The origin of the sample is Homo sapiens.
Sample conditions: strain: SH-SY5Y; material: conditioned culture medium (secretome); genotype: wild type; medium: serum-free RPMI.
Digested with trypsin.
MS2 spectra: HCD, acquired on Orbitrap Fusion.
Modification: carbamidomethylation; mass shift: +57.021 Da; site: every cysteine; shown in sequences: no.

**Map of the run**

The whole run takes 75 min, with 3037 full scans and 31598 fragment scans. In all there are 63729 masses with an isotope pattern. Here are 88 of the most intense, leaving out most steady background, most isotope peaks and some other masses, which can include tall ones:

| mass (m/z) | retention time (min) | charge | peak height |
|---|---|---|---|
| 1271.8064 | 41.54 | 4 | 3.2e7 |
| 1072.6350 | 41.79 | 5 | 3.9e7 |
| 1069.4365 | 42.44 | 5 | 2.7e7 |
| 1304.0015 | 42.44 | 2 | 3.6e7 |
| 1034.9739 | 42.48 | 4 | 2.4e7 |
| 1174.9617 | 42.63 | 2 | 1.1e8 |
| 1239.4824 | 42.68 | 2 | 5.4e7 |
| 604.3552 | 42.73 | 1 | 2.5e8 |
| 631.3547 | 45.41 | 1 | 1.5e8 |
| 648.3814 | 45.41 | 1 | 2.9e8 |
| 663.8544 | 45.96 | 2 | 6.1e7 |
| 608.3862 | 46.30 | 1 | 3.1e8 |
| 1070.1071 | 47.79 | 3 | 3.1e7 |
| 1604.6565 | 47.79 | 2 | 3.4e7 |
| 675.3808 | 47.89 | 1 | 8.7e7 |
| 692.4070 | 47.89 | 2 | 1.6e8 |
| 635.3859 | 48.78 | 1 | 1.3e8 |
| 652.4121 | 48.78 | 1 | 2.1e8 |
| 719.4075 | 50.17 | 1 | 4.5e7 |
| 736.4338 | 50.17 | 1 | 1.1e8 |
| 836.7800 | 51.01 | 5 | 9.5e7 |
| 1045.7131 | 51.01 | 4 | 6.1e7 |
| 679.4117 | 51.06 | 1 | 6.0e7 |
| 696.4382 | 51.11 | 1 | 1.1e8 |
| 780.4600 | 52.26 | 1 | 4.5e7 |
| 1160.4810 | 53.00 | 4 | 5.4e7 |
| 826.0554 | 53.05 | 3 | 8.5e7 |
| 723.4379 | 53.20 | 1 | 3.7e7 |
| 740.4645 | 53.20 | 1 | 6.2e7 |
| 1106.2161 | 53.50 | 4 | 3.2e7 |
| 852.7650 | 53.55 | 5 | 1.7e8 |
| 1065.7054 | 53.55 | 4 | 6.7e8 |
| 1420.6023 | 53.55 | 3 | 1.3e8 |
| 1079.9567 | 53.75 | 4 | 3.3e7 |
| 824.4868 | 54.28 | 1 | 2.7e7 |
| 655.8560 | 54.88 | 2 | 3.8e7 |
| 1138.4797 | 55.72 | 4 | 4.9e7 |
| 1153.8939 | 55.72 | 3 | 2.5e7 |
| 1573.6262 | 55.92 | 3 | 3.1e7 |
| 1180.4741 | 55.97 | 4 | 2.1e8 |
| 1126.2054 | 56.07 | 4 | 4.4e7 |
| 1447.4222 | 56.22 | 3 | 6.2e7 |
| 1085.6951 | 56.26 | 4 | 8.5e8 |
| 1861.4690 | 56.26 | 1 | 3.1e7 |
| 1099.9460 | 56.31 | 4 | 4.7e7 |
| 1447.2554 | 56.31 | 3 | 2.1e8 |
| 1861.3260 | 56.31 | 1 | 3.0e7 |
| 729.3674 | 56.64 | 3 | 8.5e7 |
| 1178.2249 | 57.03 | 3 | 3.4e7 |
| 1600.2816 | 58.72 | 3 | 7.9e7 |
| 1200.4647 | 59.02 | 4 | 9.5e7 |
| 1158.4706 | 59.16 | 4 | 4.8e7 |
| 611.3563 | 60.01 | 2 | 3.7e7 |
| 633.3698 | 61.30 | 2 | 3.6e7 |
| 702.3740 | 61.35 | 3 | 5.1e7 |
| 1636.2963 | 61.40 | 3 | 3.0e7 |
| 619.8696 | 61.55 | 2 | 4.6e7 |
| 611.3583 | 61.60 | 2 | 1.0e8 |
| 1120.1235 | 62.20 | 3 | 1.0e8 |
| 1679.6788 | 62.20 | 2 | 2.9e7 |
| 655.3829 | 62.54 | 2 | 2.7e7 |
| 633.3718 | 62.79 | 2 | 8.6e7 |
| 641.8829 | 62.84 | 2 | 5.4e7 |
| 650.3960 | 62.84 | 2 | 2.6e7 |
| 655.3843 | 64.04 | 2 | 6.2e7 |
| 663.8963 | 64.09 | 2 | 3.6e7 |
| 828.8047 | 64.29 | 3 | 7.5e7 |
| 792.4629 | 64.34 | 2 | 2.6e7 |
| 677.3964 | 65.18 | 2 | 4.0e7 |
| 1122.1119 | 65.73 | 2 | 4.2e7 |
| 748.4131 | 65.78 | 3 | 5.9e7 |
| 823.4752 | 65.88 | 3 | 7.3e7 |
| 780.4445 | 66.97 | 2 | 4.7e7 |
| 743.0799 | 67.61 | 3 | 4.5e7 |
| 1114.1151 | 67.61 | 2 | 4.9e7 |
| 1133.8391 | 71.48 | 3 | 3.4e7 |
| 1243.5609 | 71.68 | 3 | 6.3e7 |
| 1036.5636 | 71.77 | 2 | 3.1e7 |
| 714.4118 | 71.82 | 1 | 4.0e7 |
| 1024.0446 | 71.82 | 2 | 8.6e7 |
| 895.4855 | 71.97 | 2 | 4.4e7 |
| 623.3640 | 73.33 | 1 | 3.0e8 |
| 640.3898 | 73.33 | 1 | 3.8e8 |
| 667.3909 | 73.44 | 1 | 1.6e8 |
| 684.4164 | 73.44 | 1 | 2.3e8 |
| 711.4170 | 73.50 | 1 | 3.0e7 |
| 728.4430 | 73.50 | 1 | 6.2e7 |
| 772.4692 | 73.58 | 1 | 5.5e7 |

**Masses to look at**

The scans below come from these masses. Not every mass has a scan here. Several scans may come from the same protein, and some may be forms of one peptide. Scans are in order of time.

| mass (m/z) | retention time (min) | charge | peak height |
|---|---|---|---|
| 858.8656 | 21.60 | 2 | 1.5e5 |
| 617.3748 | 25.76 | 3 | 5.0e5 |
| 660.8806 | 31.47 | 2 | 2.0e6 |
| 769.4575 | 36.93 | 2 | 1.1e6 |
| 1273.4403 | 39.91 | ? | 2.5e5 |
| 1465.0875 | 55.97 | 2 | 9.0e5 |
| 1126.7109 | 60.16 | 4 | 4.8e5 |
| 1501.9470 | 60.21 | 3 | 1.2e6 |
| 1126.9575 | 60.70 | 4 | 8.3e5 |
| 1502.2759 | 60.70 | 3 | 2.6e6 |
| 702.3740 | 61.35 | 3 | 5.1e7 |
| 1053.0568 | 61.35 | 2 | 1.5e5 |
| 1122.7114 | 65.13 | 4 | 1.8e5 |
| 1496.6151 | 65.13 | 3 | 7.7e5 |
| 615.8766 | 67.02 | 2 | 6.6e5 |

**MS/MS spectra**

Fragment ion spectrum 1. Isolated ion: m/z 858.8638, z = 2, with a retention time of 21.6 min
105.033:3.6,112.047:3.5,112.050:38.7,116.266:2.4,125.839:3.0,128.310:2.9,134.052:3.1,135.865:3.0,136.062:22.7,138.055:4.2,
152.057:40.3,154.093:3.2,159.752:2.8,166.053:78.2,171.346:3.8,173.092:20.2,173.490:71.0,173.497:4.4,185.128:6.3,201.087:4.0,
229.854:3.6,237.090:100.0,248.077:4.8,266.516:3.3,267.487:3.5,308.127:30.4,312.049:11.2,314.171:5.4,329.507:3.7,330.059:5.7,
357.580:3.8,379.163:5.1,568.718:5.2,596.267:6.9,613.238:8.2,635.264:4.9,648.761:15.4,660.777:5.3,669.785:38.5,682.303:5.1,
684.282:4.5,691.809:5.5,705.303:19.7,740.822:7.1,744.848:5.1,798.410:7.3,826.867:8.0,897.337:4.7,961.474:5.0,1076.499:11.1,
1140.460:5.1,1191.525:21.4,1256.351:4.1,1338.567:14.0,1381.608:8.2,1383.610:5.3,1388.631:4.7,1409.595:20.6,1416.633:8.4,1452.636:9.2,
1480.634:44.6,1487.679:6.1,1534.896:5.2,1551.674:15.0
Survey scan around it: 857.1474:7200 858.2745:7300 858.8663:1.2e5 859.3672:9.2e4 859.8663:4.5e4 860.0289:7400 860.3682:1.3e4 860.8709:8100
Sequences that fit: {"LAEQAERYDDM[Oxidation]ASAM": "90%", "LAEQAERYDDMSAAM[Oxidation]": "5%"}
From: 14-3-3 protein eta (YWHAH, Q04917)
Peak labels for the leading candidate:
mz,ion
669.785,b11++
308.127,y3
1191.525,b10
1409.595,b12
705.303,b12++
1338.567,b11
1076.499,b9
1381.608,a12
826.867,parent-CH4SO++
798.410,b7
596.267,b10++
185.128,b2
314.171,b3
660.777,b11-H2O++
1140.460,y10-CH4SO
379.163,y4
961.474,b8

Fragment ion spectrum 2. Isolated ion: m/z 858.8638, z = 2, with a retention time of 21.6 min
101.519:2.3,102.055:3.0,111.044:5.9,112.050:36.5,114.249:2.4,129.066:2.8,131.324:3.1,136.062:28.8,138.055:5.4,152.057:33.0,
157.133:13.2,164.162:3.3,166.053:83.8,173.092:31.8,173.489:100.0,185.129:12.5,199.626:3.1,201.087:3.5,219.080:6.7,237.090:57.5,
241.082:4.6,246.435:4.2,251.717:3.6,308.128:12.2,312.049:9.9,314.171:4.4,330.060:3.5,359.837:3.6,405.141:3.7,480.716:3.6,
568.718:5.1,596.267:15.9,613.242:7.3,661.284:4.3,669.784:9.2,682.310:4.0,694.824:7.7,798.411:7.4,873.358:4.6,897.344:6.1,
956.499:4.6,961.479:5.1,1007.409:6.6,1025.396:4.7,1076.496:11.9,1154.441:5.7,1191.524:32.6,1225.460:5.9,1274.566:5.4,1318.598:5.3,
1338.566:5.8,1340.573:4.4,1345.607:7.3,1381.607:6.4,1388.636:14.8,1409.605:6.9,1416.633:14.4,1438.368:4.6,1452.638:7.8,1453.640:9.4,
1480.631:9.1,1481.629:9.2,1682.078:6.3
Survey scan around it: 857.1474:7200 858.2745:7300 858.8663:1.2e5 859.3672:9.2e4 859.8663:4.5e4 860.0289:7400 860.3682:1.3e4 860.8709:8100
Same precursor as scan 1 and at about the same time. The peaks in common include that scan's b8, b9, b10, b10++, b11, b11++, b12 and y3.
Sequences that fit: {"LAEQAERYDDM[Oxidation]ASAM": "80%", "LAEQAERYDDMASAM[Oxidation]": "15%"}
From: 14-3-3 protein eta (YWHAH, Q04917)
Peak labels for the leading candidate:
mz,ion
1191.524,b10
596.267,b10++
157.133,a2
185.129,b2
308.128,y3
1076.496,b9
669.784,b11++
798.411,b7
1345.607,b12-CH4SO
1409.605,b12
1381.607,a12
1338.566,b11
1274.566,b11-CH4SO
961.479,b8
314.171,b3
102.055,imm. E

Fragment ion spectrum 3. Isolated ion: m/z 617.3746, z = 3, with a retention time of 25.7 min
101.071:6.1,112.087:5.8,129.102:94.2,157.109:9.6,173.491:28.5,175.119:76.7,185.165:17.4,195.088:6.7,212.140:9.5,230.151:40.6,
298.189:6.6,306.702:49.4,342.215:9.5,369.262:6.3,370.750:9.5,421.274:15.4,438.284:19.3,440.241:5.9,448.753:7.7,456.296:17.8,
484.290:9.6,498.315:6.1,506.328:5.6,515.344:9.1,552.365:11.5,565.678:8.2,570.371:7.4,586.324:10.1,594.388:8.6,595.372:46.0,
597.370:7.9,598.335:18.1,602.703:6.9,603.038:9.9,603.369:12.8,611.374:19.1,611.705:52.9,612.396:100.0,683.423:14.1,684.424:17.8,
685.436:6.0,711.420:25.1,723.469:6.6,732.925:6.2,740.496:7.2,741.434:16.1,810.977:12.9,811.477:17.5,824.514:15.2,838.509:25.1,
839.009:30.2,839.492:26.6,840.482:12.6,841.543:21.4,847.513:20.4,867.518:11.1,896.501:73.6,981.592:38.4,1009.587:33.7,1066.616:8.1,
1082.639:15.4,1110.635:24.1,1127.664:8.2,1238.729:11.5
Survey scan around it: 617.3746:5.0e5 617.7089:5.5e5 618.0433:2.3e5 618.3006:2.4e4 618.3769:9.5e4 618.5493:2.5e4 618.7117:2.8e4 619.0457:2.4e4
Sequences that fit: {"VLRDNIQGITKPAIRR": "99%"}
From: Histone H4 (H4C1, P62805)
Peak labels:
mz,ion
612.396,y5
175.119,y1
896.501,b8
611.705,parent-NH3+++
306.702,y5++
595.372,y5-NH3
230.151,internal-TK
981.592,a9
1009.587,b9
839.009,b15++ 13C
711.420,b6
838.509,b15++
1110.635,b10
841.543,y7
438.284,internal-PAIR
611.374,parent-H2O+++
598.335,b5
456.296,a4
811.477,y14-NH3++ 13C
185.165,a2
741.434,y13++
1082.639,a10
421.274,y7++
824.514,y7-NH3
683.423,a6
810.977,y14-NH3++
1238.729,b11
867.518,y15-NH3++
484.290,b4
157.109,y1-H2O
370.750,y6++
212.140,internal-TK-H2O
515.344,y4
448.753,b8++
740.496,y6
723.469,y6-NH3
298.189,y5-NH3++
369.262,b3
732.925,y13-NH3++
498.315,y4-NH3
101.071,imm. Q
440.241,b8-NH3++
112.087,imm. R-NH3
506.328,y9++

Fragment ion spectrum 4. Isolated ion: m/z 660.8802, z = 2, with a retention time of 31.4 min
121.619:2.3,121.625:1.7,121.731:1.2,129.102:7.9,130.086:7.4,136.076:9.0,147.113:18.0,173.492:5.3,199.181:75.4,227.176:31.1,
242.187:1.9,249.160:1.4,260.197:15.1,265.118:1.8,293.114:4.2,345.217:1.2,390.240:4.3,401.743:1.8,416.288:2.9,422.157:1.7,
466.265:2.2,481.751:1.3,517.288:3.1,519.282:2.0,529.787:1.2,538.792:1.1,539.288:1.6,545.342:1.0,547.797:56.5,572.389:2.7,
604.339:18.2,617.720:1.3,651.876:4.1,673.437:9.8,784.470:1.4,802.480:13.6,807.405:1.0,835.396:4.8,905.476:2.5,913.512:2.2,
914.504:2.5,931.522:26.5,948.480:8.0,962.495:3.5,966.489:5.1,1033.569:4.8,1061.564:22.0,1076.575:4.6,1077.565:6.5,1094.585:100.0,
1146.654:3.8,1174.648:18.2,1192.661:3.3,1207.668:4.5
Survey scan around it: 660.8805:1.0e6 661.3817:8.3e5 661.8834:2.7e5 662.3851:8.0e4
Sequences that fit: {"LIYEETRGVLK": "99%"}
From: Histone H4 (H4C1, P62805)
Peak labels:
mz,ion
1094.585,y9
199.181,a2
547.797,y9++
227.176,b2
931.522,y8
1061.564,b9
604.339,y10++
1174.648,b10
147.113,y1
260.197,y2
802.480,y7
673.437,y6
136.076,imm. Y
129.102,y1-H2O
130.086,y1-NH3
1077.565,y9-NH3
1033.569,a9
1076.575,y9-H2O
1207.668,y10
390.240,b3
293.114,internal-YE
651.876,parent-H2O++
1146.654,a10
962.495,b8
416.288,y4
572.389,y5
905.476,b7
466.265,y8++
913.512,y8-H2O
519.282,b4
242.187,y2-H2O
401.743,y7++
265.118,internal-YE-CO
422.157,internal-YEE
539.288,y9-NH3++
784.470,y7-H2O
481.751,b8++
538.792,y9-H2O++

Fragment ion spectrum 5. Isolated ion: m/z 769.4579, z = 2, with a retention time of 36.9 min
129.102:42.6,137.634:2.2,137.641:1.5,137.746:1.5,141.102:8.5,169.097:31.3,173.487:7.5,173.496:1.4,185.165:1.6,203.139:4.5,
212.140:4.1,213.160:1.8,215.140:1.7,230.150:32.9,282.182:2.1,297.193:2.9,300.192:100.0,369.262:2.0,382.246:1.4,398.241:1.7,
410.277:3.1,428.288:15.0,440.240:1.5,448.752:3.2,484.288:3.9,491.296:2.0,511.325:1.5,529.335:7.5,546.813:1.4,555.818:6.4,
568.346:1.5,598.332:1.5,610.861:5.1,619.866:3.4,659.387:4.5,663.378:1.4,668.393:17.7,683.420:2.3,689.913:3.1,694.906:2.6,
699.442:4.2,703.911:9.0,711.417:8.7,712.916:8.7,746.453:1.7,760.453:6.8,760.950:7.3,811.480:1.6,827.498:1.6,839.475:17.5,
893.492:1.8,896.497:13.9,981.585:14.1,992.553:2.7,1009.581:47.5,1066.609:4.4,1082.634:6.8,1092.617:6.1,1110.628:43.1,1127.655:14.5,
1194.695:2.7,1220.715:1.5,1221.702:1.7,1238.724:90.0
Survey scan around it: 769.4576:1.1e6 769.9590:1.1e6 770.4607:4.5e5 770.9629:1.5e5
Compared with scan 3, the neutral mass is about 312.20 Da lighter. The peaks in common include that scan's b4, b5, b6, b8, b8++, b9, b10 and b11. Moved by the same mass: scan 3's y4 to 203.139 (y2 here), y5 to 300.192 (y3 here), y6 to 428.288 (y4 here), y7 to 529.335 (y5 here).
Sequences that fit: {"VLRDNIQGITKPAI": "99%"}
From: Histone H4 (H4C1, P62805)
Peak labels:
mz,ion
300.192,y3
1238.724,b11
1009.581,b9
1110.628,b10
230.150,internal-TK
169.097,internal-PA
668.393,b12++
839.475,b7
428.288,y4
981.585,a9
896.497,b8
703.911,b13++
711.417,b6
141.102,internal-PA-CO
529.335,y5
760.950,parent-NH3++
760.453,parent-H2O++
1082.634,a10
555.818,b10++
1092.617,b10-H2O
610.861,b11-H2O++
203.139,y2
659.387,b12-H2O++
699.442,y7
212.140,internal-TK-H2O
484.288,b4
619.866,b11++
448.752,b8++
410.277,y4-H2O
297.193,internal-KPA
992.553,b9-NH3
694.906,b13-H2O++
683.420,a6
282.182,y3-H2O
369.262,b3
213.160,b2
398.241,internal-TKPA
215.140,internal-IT
1221.702,b11-NH3
827.498,y8
811.480,a7
185.165,a2
440.240,b8-NH3++
598.332,b5
1220.715,b11-H2O
511.325,y5-H2O
546.813,b10-H2O++
663.378,y12++

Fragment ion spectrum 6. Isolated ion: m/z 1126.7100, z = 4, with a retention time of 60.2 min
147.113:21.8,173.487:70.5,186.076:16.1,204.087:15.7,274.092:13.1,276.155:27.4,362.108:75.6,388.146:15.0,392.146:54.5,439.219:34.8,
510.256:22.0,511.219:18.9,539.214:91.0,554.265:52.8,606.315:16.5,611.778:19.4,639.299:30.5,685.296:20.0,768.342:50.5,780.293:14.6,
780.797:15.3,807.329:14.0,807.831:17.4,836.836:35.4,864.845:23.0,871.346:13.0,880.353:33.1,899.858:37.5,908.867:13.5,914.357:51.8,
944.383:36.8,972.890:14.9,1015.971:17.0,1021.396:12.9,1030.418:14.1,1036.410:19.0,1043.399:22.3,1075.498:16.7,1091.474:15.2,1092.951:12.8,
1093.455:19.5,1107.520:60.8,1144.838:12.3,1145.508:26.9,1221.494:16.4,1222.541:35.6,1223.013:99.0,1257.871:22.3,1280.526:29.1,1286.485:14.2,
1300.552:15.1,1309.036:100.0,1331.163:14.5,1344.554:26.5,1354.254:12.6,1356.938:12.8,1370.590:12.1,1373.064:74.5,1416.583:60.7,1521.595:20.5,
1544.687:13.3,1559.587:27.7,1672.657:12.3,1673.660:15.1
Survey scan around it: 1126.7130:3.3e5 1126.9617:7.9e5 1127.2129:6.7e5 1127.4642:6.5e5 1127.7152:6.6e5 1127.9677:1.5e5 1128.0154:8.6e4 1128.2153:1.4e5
Sequences that fit: {"EDFFPDYEENGTDLSGAGDPYLDDIDDEM[Oxidation]DPEIEEAYEK": "98%"}
From: Polyadenylate-binding protein-interacting protein 1 (PAIP1, Q9H074)
Peak labels:
mz,ion
1309.036,y22++
1223.013,y20++
539.214,b4
1373.064,y24++
1107.520,y9
1416.583,y25++
392.146,b3
554.265,y9++
914.357,b7
768.342,y6
1222.541,y10
439.219,y3
639.299,y5
1280.526,y21++
1559.587,b13
276.155,y2
1344.554,y23++
864.845,y14++
1043.399,b8
510.256,y4
147.113,y1
685.296,y11++
1093.455,y18++ 13C
611.778,y10++
1036.410,y17++
511.219,a4
807.831,y13++ 13C
1673.660,b14 13C
388.146,internal-NGTD
1286.485,b10
807.329,y13++
1092.951,y18++
1672.657,b14

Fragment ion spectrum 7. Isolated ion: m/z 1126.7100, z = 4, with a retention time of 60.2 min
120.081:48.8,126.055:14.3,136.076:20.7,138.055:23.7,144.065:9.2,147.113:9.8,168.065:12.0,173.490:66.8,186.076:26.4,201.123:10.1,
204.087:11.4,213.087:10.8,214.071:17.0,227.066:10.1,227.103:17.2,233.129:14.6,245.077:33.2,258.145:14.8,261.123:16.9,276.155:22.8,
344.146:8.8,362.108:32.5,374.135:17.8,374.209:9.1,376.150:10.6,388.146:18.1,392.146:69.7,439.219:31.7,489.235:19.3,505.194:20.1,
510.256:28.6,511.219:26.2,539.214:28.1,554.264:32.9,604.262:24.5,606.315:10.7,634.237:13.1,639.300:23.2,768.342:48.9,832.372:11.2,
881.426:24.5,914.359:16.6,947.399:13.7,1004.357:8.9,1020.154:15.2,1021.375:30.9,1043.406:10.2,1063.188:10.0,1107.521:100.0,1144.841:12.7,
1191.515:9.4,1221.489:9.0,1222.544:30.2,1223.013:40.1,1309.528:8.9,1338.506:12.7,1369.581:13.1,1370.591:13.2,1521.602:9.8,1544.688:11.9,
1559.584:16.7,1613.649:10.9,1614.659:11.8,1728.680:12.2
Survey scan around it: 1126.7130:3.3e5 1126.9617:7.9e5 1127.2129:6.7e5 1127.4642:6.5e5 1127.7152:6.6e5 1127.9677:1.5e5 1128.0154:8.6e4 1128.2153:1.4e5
Same precursor as scan 6 and at about the same time. The peaks in common include scan 6's y3, y4, y5, y6, y9, y9++, y10 and y20++.
Sequences that fit: {"EDFFPDYEENGTDLSGAGDPYLDDIDDEM[Oxidation]DPEIEEAYEK": "99%"}
From: Polyadenylate-binding protein-interacting protein 1 (PAIP1, Q9H074)
Peak labels:
mz,ion
1107.521,y9
392.146,b3
768.342,y6
120.081,imm. F
1223.013,y20++
245.077,b2
554.264,y9++
439.219,y3
1222.544,y10
510.256,y4
539.214,b4
511.219,a4
604.262,internal-PYLDD
881.426,y7
639.300,y5
276.155,y2
136.076,imm. Y
505.194,internal-PDYE
489.235,internal-DPYL
388.146,internal-NGTD
374.135,b3-H2O
227.103,internal-PE
261.123,internal-PY
1559.584,b13
914.359,b7
258.145,y2-H2O
233.129,internal-PY-CO
1370.591,y11 13C
634.237,internal-PDYEE
1369.581,y11
1728.680,y14
1614.659,y13 13C
1613.649,y13
213.087,internal-PD
376.150,internal-PDY
1043.406,b8
227.066,b2-H2O
201.123,internal-LS
147.113,y1
374.209,internal-PYL
344.146,internal-LDD

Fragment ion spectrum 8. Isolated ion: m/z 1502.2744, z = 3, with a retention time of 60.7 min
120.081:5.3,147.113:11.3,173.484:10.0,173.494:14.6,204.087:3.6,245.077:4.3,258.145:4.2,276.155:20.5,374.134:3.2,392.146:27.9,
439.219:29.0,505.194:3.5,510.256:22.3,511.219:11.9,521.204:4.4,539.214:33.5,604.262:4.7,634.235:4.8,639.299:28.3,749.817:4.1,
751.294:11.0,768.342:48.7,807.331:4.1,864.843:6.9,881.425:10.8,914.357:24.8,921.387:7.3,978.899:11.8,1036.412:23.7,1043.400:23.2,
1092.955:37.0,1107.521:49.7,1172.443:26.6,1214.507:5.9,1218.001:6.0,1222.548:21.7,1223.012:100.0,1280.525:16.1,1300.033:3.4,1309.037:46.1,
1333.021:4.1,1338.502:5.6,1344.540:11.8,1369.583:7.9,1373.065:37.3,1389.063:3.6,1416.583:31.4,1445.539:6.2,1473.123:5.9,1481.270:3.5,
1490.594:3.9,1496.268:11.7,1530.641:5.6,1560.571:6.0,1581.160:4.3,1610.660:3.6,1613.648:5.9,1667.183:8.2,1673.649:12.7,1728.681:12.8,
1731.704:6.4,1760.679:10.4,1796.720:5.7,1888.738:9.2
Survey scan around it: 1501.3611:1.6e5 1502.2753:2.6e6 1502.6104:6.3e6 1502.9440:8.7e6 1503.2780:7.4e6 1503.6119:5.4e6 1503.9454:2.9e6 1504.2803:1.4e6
Relative to scan 6, the neutral mass is about 0.99 Da heavier. Recurring here: that scan's y14++, y17++, y18++, y20++, y21++, y22++, y24++ and y25++. Shifted by that mass: that scan's b13 to 1560.571, b14 to 1673.649.
Sequences that fit: {"EDFFPDYEEN[Deamidated]GTDLSGAGDPYLDDIDDEM[Oxidation]DPEIEEAYEK": "95%"}
From: Polyadenylate-binding protein-interacting protein 1 (PAIP1, Q9H074)
Peak labels:
mz,ion
1223.012,y20++
1107.521,y9
768.342,y6
1309.037,y22++
1373.065,y24++
1092.955,y18++
539.214,b4
1416.583,y25++
439.219,y3
639.299,y5
392.146,b3
1172.443,b9
914.357,b7
1036.412,y17++
1043.400,b8
510.256,y4
1222.548,y10
276.155,y2
1280.525,y21++
1728.681,y14
1673.649,b14
511.219,a4
978.899,y16++
1496.268,parent-H2O+++
147.113,y1
751.294,b6
881.425,y7
1760.679,b15
1888.738,b17
1667.183,y30++
1369.583,y11
921.387,y15++
864.843,y14++
1731.704,y31++
1445.539,b12
1560.571,b13
1613.648,y13
1214.507,y20-NH3++
1473.123,y26++
1530.641,y27++
120.081,imm. F
634.235,internal-PDYEE
604.262,internal-PYLDD
521.204,b4-H2O
1581.160,y28++
245.077,b2
258.145,y2-H2O
807.331,y13++
749.817,y12++
505.194,internal-PDYE
1300.033,y22-H2O++
374.134,b3-H2O

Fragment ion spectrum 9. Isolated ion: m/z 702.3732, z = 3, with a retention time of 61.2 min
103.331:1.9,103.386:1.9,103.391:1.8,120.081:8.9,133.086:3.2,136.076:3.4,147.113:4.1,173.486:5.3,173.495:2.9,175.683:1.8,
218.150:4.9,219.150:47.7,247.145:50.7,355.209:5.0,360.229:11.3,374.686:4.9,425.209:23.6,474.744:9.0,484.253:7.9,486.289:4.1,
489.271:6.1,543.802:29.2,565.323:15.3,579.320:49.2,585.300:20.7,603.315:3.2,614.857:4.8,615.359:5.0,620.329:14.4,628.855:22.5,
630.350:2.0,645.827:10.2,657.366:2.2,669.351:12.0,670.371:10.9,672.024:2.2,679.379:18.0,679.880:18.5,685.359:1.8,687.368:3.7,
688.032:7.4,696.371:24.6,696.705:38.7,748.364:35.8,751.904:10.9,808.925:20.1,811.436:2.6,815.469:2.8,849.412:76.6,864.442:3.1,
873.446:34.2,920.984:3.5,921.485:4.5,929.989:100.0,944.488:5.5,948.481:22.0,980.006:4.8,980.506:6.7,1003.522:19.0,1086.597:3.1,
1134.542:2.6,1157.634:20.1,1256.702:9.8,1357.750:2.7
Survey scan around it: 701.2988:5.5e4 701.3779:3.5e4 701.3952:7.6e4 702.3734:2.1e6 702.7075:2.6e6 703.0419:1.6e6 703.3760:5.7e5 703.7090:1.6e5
Sequences that fit: {"VFLENVIRDAVTYTEHAK": "99%"}
From: Histone H4 (H4C1, P62805)
Peak labels:
mz,ion
929.989,y16++
849.412,y7
247.145,b2
579.320,b10++
219.150,a2
696.705,parent-NH3+++
748.364,y6
873.446,y15++
543.802,b9++
696.371,parent-H2O+++
425.209,y7++
628.855,b11++
948.481,y8
585.300,y5
1157.634,b10
808.925,y14++
1003.522,y17++
679.880,b12++ 13C
679.379,b12++
620.329,y16+++
669.351,y17+++
360.229,b3
670.371,b12-H2O++
751.904,y13++
645.827,y11++
1256.702,b11
474.744,y8++
120.081,imm. F
484.253,y4
980.506,b17++ 13C
489.271,b4
944.488,b16++
355.209,y3
218.150,y2
374.686,y6++
980.006,b17++
921.485,y16-H2O++ 13C
486.289,b8++
147.113,y1
920.984,y16-H2O++
136.076,imm. Y
603.315,b5
1086.597,b9
864.442,y15-H2O++
815.469,b7
1357.750,b12
811.436,b14++
1134.542,y10
685.359,b6-NH3

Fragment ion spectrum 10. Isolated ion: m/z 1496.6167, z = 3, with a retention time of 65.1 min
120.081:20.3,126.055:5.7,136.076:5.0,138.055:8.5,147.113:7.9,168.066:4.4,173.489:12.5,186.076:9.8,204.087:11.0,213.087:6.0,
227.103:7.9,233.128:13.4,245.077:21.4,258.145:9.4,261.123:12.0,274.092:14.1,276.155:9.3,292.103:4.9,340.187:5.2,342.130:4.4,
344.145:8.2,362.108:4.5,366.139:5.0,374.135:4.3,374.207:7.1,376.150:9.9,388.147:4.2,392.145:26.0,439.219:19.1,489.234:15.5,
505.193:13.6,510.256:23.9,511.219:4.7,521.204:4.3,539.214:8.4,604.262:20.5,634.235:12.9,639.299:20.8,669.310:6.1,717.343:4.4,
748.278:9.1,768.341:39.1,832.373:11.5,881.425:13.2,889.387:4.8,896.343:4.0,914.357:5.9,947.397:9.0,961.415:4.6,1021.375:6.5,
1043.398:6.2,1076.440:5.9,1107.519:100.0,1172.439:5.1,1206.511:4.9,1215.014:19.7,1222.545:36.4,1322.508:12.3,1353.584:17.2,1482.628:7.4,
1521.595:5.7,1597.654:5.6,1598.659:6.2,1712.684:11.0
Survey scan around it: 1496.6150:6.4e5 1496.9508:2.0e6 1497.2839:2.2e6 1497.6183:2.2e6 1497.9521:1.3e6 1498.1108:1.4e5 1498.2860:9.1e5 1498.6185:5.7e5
Against scan 6, this peptide measures about 15.98 Da lighter. The peaks in common include that scan's y1, y2, y3, y4, y5, y6, y9 and y10. Moved by the same mass, divided by the ion's charge: scan 6's y20++ to 1215.014.
Sequences that fit: {"EDFFPDYEENGTDLSGAGDPYLDDIDDEMDPEIEEAYEK": "99%"}
From: Polyadenylate-binding protein-interacting protein 1 (PAIP1, Q9H074)
Peak labels:
mz,ion
1107.519,y9
768.341,y6
1222.545,y10
392.145,b3
510.256,y4
245.077,b2
639.299,y5
604.262,internal-PYLDD
120.081,imm. F
1215.014,y20++
439.219,y3
1353.584,y11
489.234,internal-DPYL
505.193,internal-PDYE
233.128,internal-PY-CO
881.425,y7
634.235,internal-PDYEE
261.123,internal-PY
1712.684,y14
376.150,internal-PDY
258.145,y2-H2O
276.155,y2
748.278,internal-PDYEEN
539.214,b4
344.145,internal-LDD
147.113,y1
227.103,internal-PE
1482.628,y12
374.207,internal-PYL
1598.659,y13 13C
1043.398,b8
669.310,internal-PEIEEA
213.087,internal-PD
1076.440,y18-NH3++
914.357,b7
1597.654,y13
340.187,internal-PEI
1172.439,b9
136.076,imm. Y
1206.511,y20-NH3++
511.219,a4
342.130,internal-DPE
717.343,internal-PYLDDI
521.204,b4-H2O
374.135,b3-H2O
388.147,internal-NGTD
896.343,b7-H2O

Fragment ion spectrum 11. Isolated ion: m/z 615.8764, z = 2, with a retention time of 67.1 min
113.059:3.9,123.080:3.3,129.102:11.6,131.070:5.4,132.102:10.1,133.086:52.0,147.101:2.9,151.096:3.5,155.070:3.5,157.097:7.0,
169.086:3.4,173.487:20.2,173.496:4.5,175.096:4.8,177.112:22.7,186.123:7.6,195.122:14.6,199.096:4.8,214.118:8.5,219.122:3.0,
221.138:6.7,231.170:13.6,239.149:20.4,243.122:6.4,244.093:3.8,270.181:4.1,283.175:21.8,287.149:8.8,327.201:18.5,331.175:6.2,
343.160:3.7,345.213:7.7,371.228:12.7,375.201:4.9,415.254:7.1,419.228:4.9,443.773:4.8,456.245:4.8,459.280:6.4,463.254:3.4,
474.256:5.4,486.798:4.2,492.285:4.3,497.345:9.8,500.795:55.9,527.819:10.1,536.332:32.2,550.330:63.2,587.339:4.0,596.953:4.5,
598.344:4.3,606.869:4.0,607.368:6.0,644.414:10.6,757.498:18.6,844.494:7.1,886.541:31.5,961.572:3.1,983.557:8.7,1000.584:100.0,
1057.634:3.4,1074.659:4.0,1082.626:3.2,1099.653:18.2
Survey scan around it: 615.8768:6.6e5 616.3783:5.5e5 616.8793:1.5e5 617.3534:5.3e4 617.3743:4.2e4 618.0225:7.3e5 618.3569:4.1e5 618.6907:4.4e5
Sequences that fit: {"GVLKVFLENVI": "99%"}
From: Histone H4 (H4C1, P62805)
Peak labels:
mz,ion
1000.584,b9
550.330,b10++
500.795,b9++
886.541,b8
757.498,b7
327.201,y3-H2O
1099.653,b10
231.170,y2
129.102,a2
644.414,b6
132.102,y1
497.345,b5
983.557,b9-NH3
214.118,internal-NV
345.213,y3
186.123,internal-NV-CO
157.097,b2
607.368,parent-NH3++
474.256,y4
443.773,b8++
456.245,y4-H2O
492.285,b9-NH3++
270.181,b3
606.869,parent-H2O++
587.339,y5
1074.659,y9
244.093,internal-EN
343.160,internal-ENV
1057.634,y9-NH3
1082.626,b10-NH3
961.572,y8

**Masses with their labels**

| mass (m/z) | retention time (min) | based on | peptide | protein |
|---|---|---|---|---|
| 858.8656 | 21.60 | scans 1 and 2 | LAEQAERYDDM[Oxidation]ASAM (site uncertain) | YWHAH |
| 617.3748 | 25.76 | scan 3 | VLRDNIQGITKPAIRR | H4C1 |
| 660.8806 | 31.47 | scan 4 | LIYEETRGVLK | H4C1 |
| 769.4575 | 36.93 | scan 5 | VLRDNIQGITKPAI | H4C1 |
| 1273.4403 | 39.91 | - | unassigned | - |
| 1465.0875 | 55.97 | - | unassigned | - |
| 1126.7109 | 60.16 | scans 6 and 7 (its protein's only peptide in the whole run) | EDFFPDYEENGTDLSGAGDPYLDDIDDEM[Oxidation]DPEIEEAYEK | PAIP1 (rests on one peptide) |
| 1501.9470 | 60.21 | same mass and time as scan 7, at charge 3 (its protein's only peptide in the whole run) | EDFFPDYEENGTDLSGAGDPYLDDIDDEM[Oxidation]DPEIEEAYEK | PAIP1 (rests on one peptide) |
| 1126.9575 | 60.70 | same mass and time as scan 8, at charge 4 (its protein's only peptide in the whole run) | EDFFPDYEEN[Deamidated]GTDLSGAGDPYLDDIDDEM[Oxidation]DPEIEEAYEK | PAIP1 (rests on one peptide) |
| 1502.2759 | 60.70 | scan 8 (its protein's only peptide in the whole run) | EDFFPDYEEN[Deamidated]GTDLSGAGDPYLDDIDDEM[Oxidation]DPEIEEAYEK | PAIP1 (rests on one peptide) |
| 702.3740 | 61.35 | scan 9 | VFLENVIRDAVTYTEHAK | H4C1 |
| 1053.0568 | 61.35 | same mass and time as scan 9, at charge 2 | VFLENVIRDAVTYTEHAK | H4C1 |
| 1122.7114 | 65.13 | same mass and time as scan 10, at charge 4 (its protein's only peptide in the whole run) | EDFFPDYEENGTDLSGAGDPYLDDIDDEMDPEIEEAYEK | PAIP1 (rests on one peptide) |
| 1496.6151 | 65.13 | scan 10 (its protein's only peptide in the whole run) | EDFFPDYEENGTDLSGAGDPYLDDIDDEMDPEIEEAYEK | PAIP1 (rests on one peptide) |
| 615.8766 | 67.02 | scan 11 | GVLKVFLENVI | H4C1 |

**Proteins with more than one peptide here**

- Scans 3, 4, 5, 9 and 11: 5 peptides of Histone H4 (H4C1, P62805). These scans cover residues 22-37 and 50-78 of its 103 residues.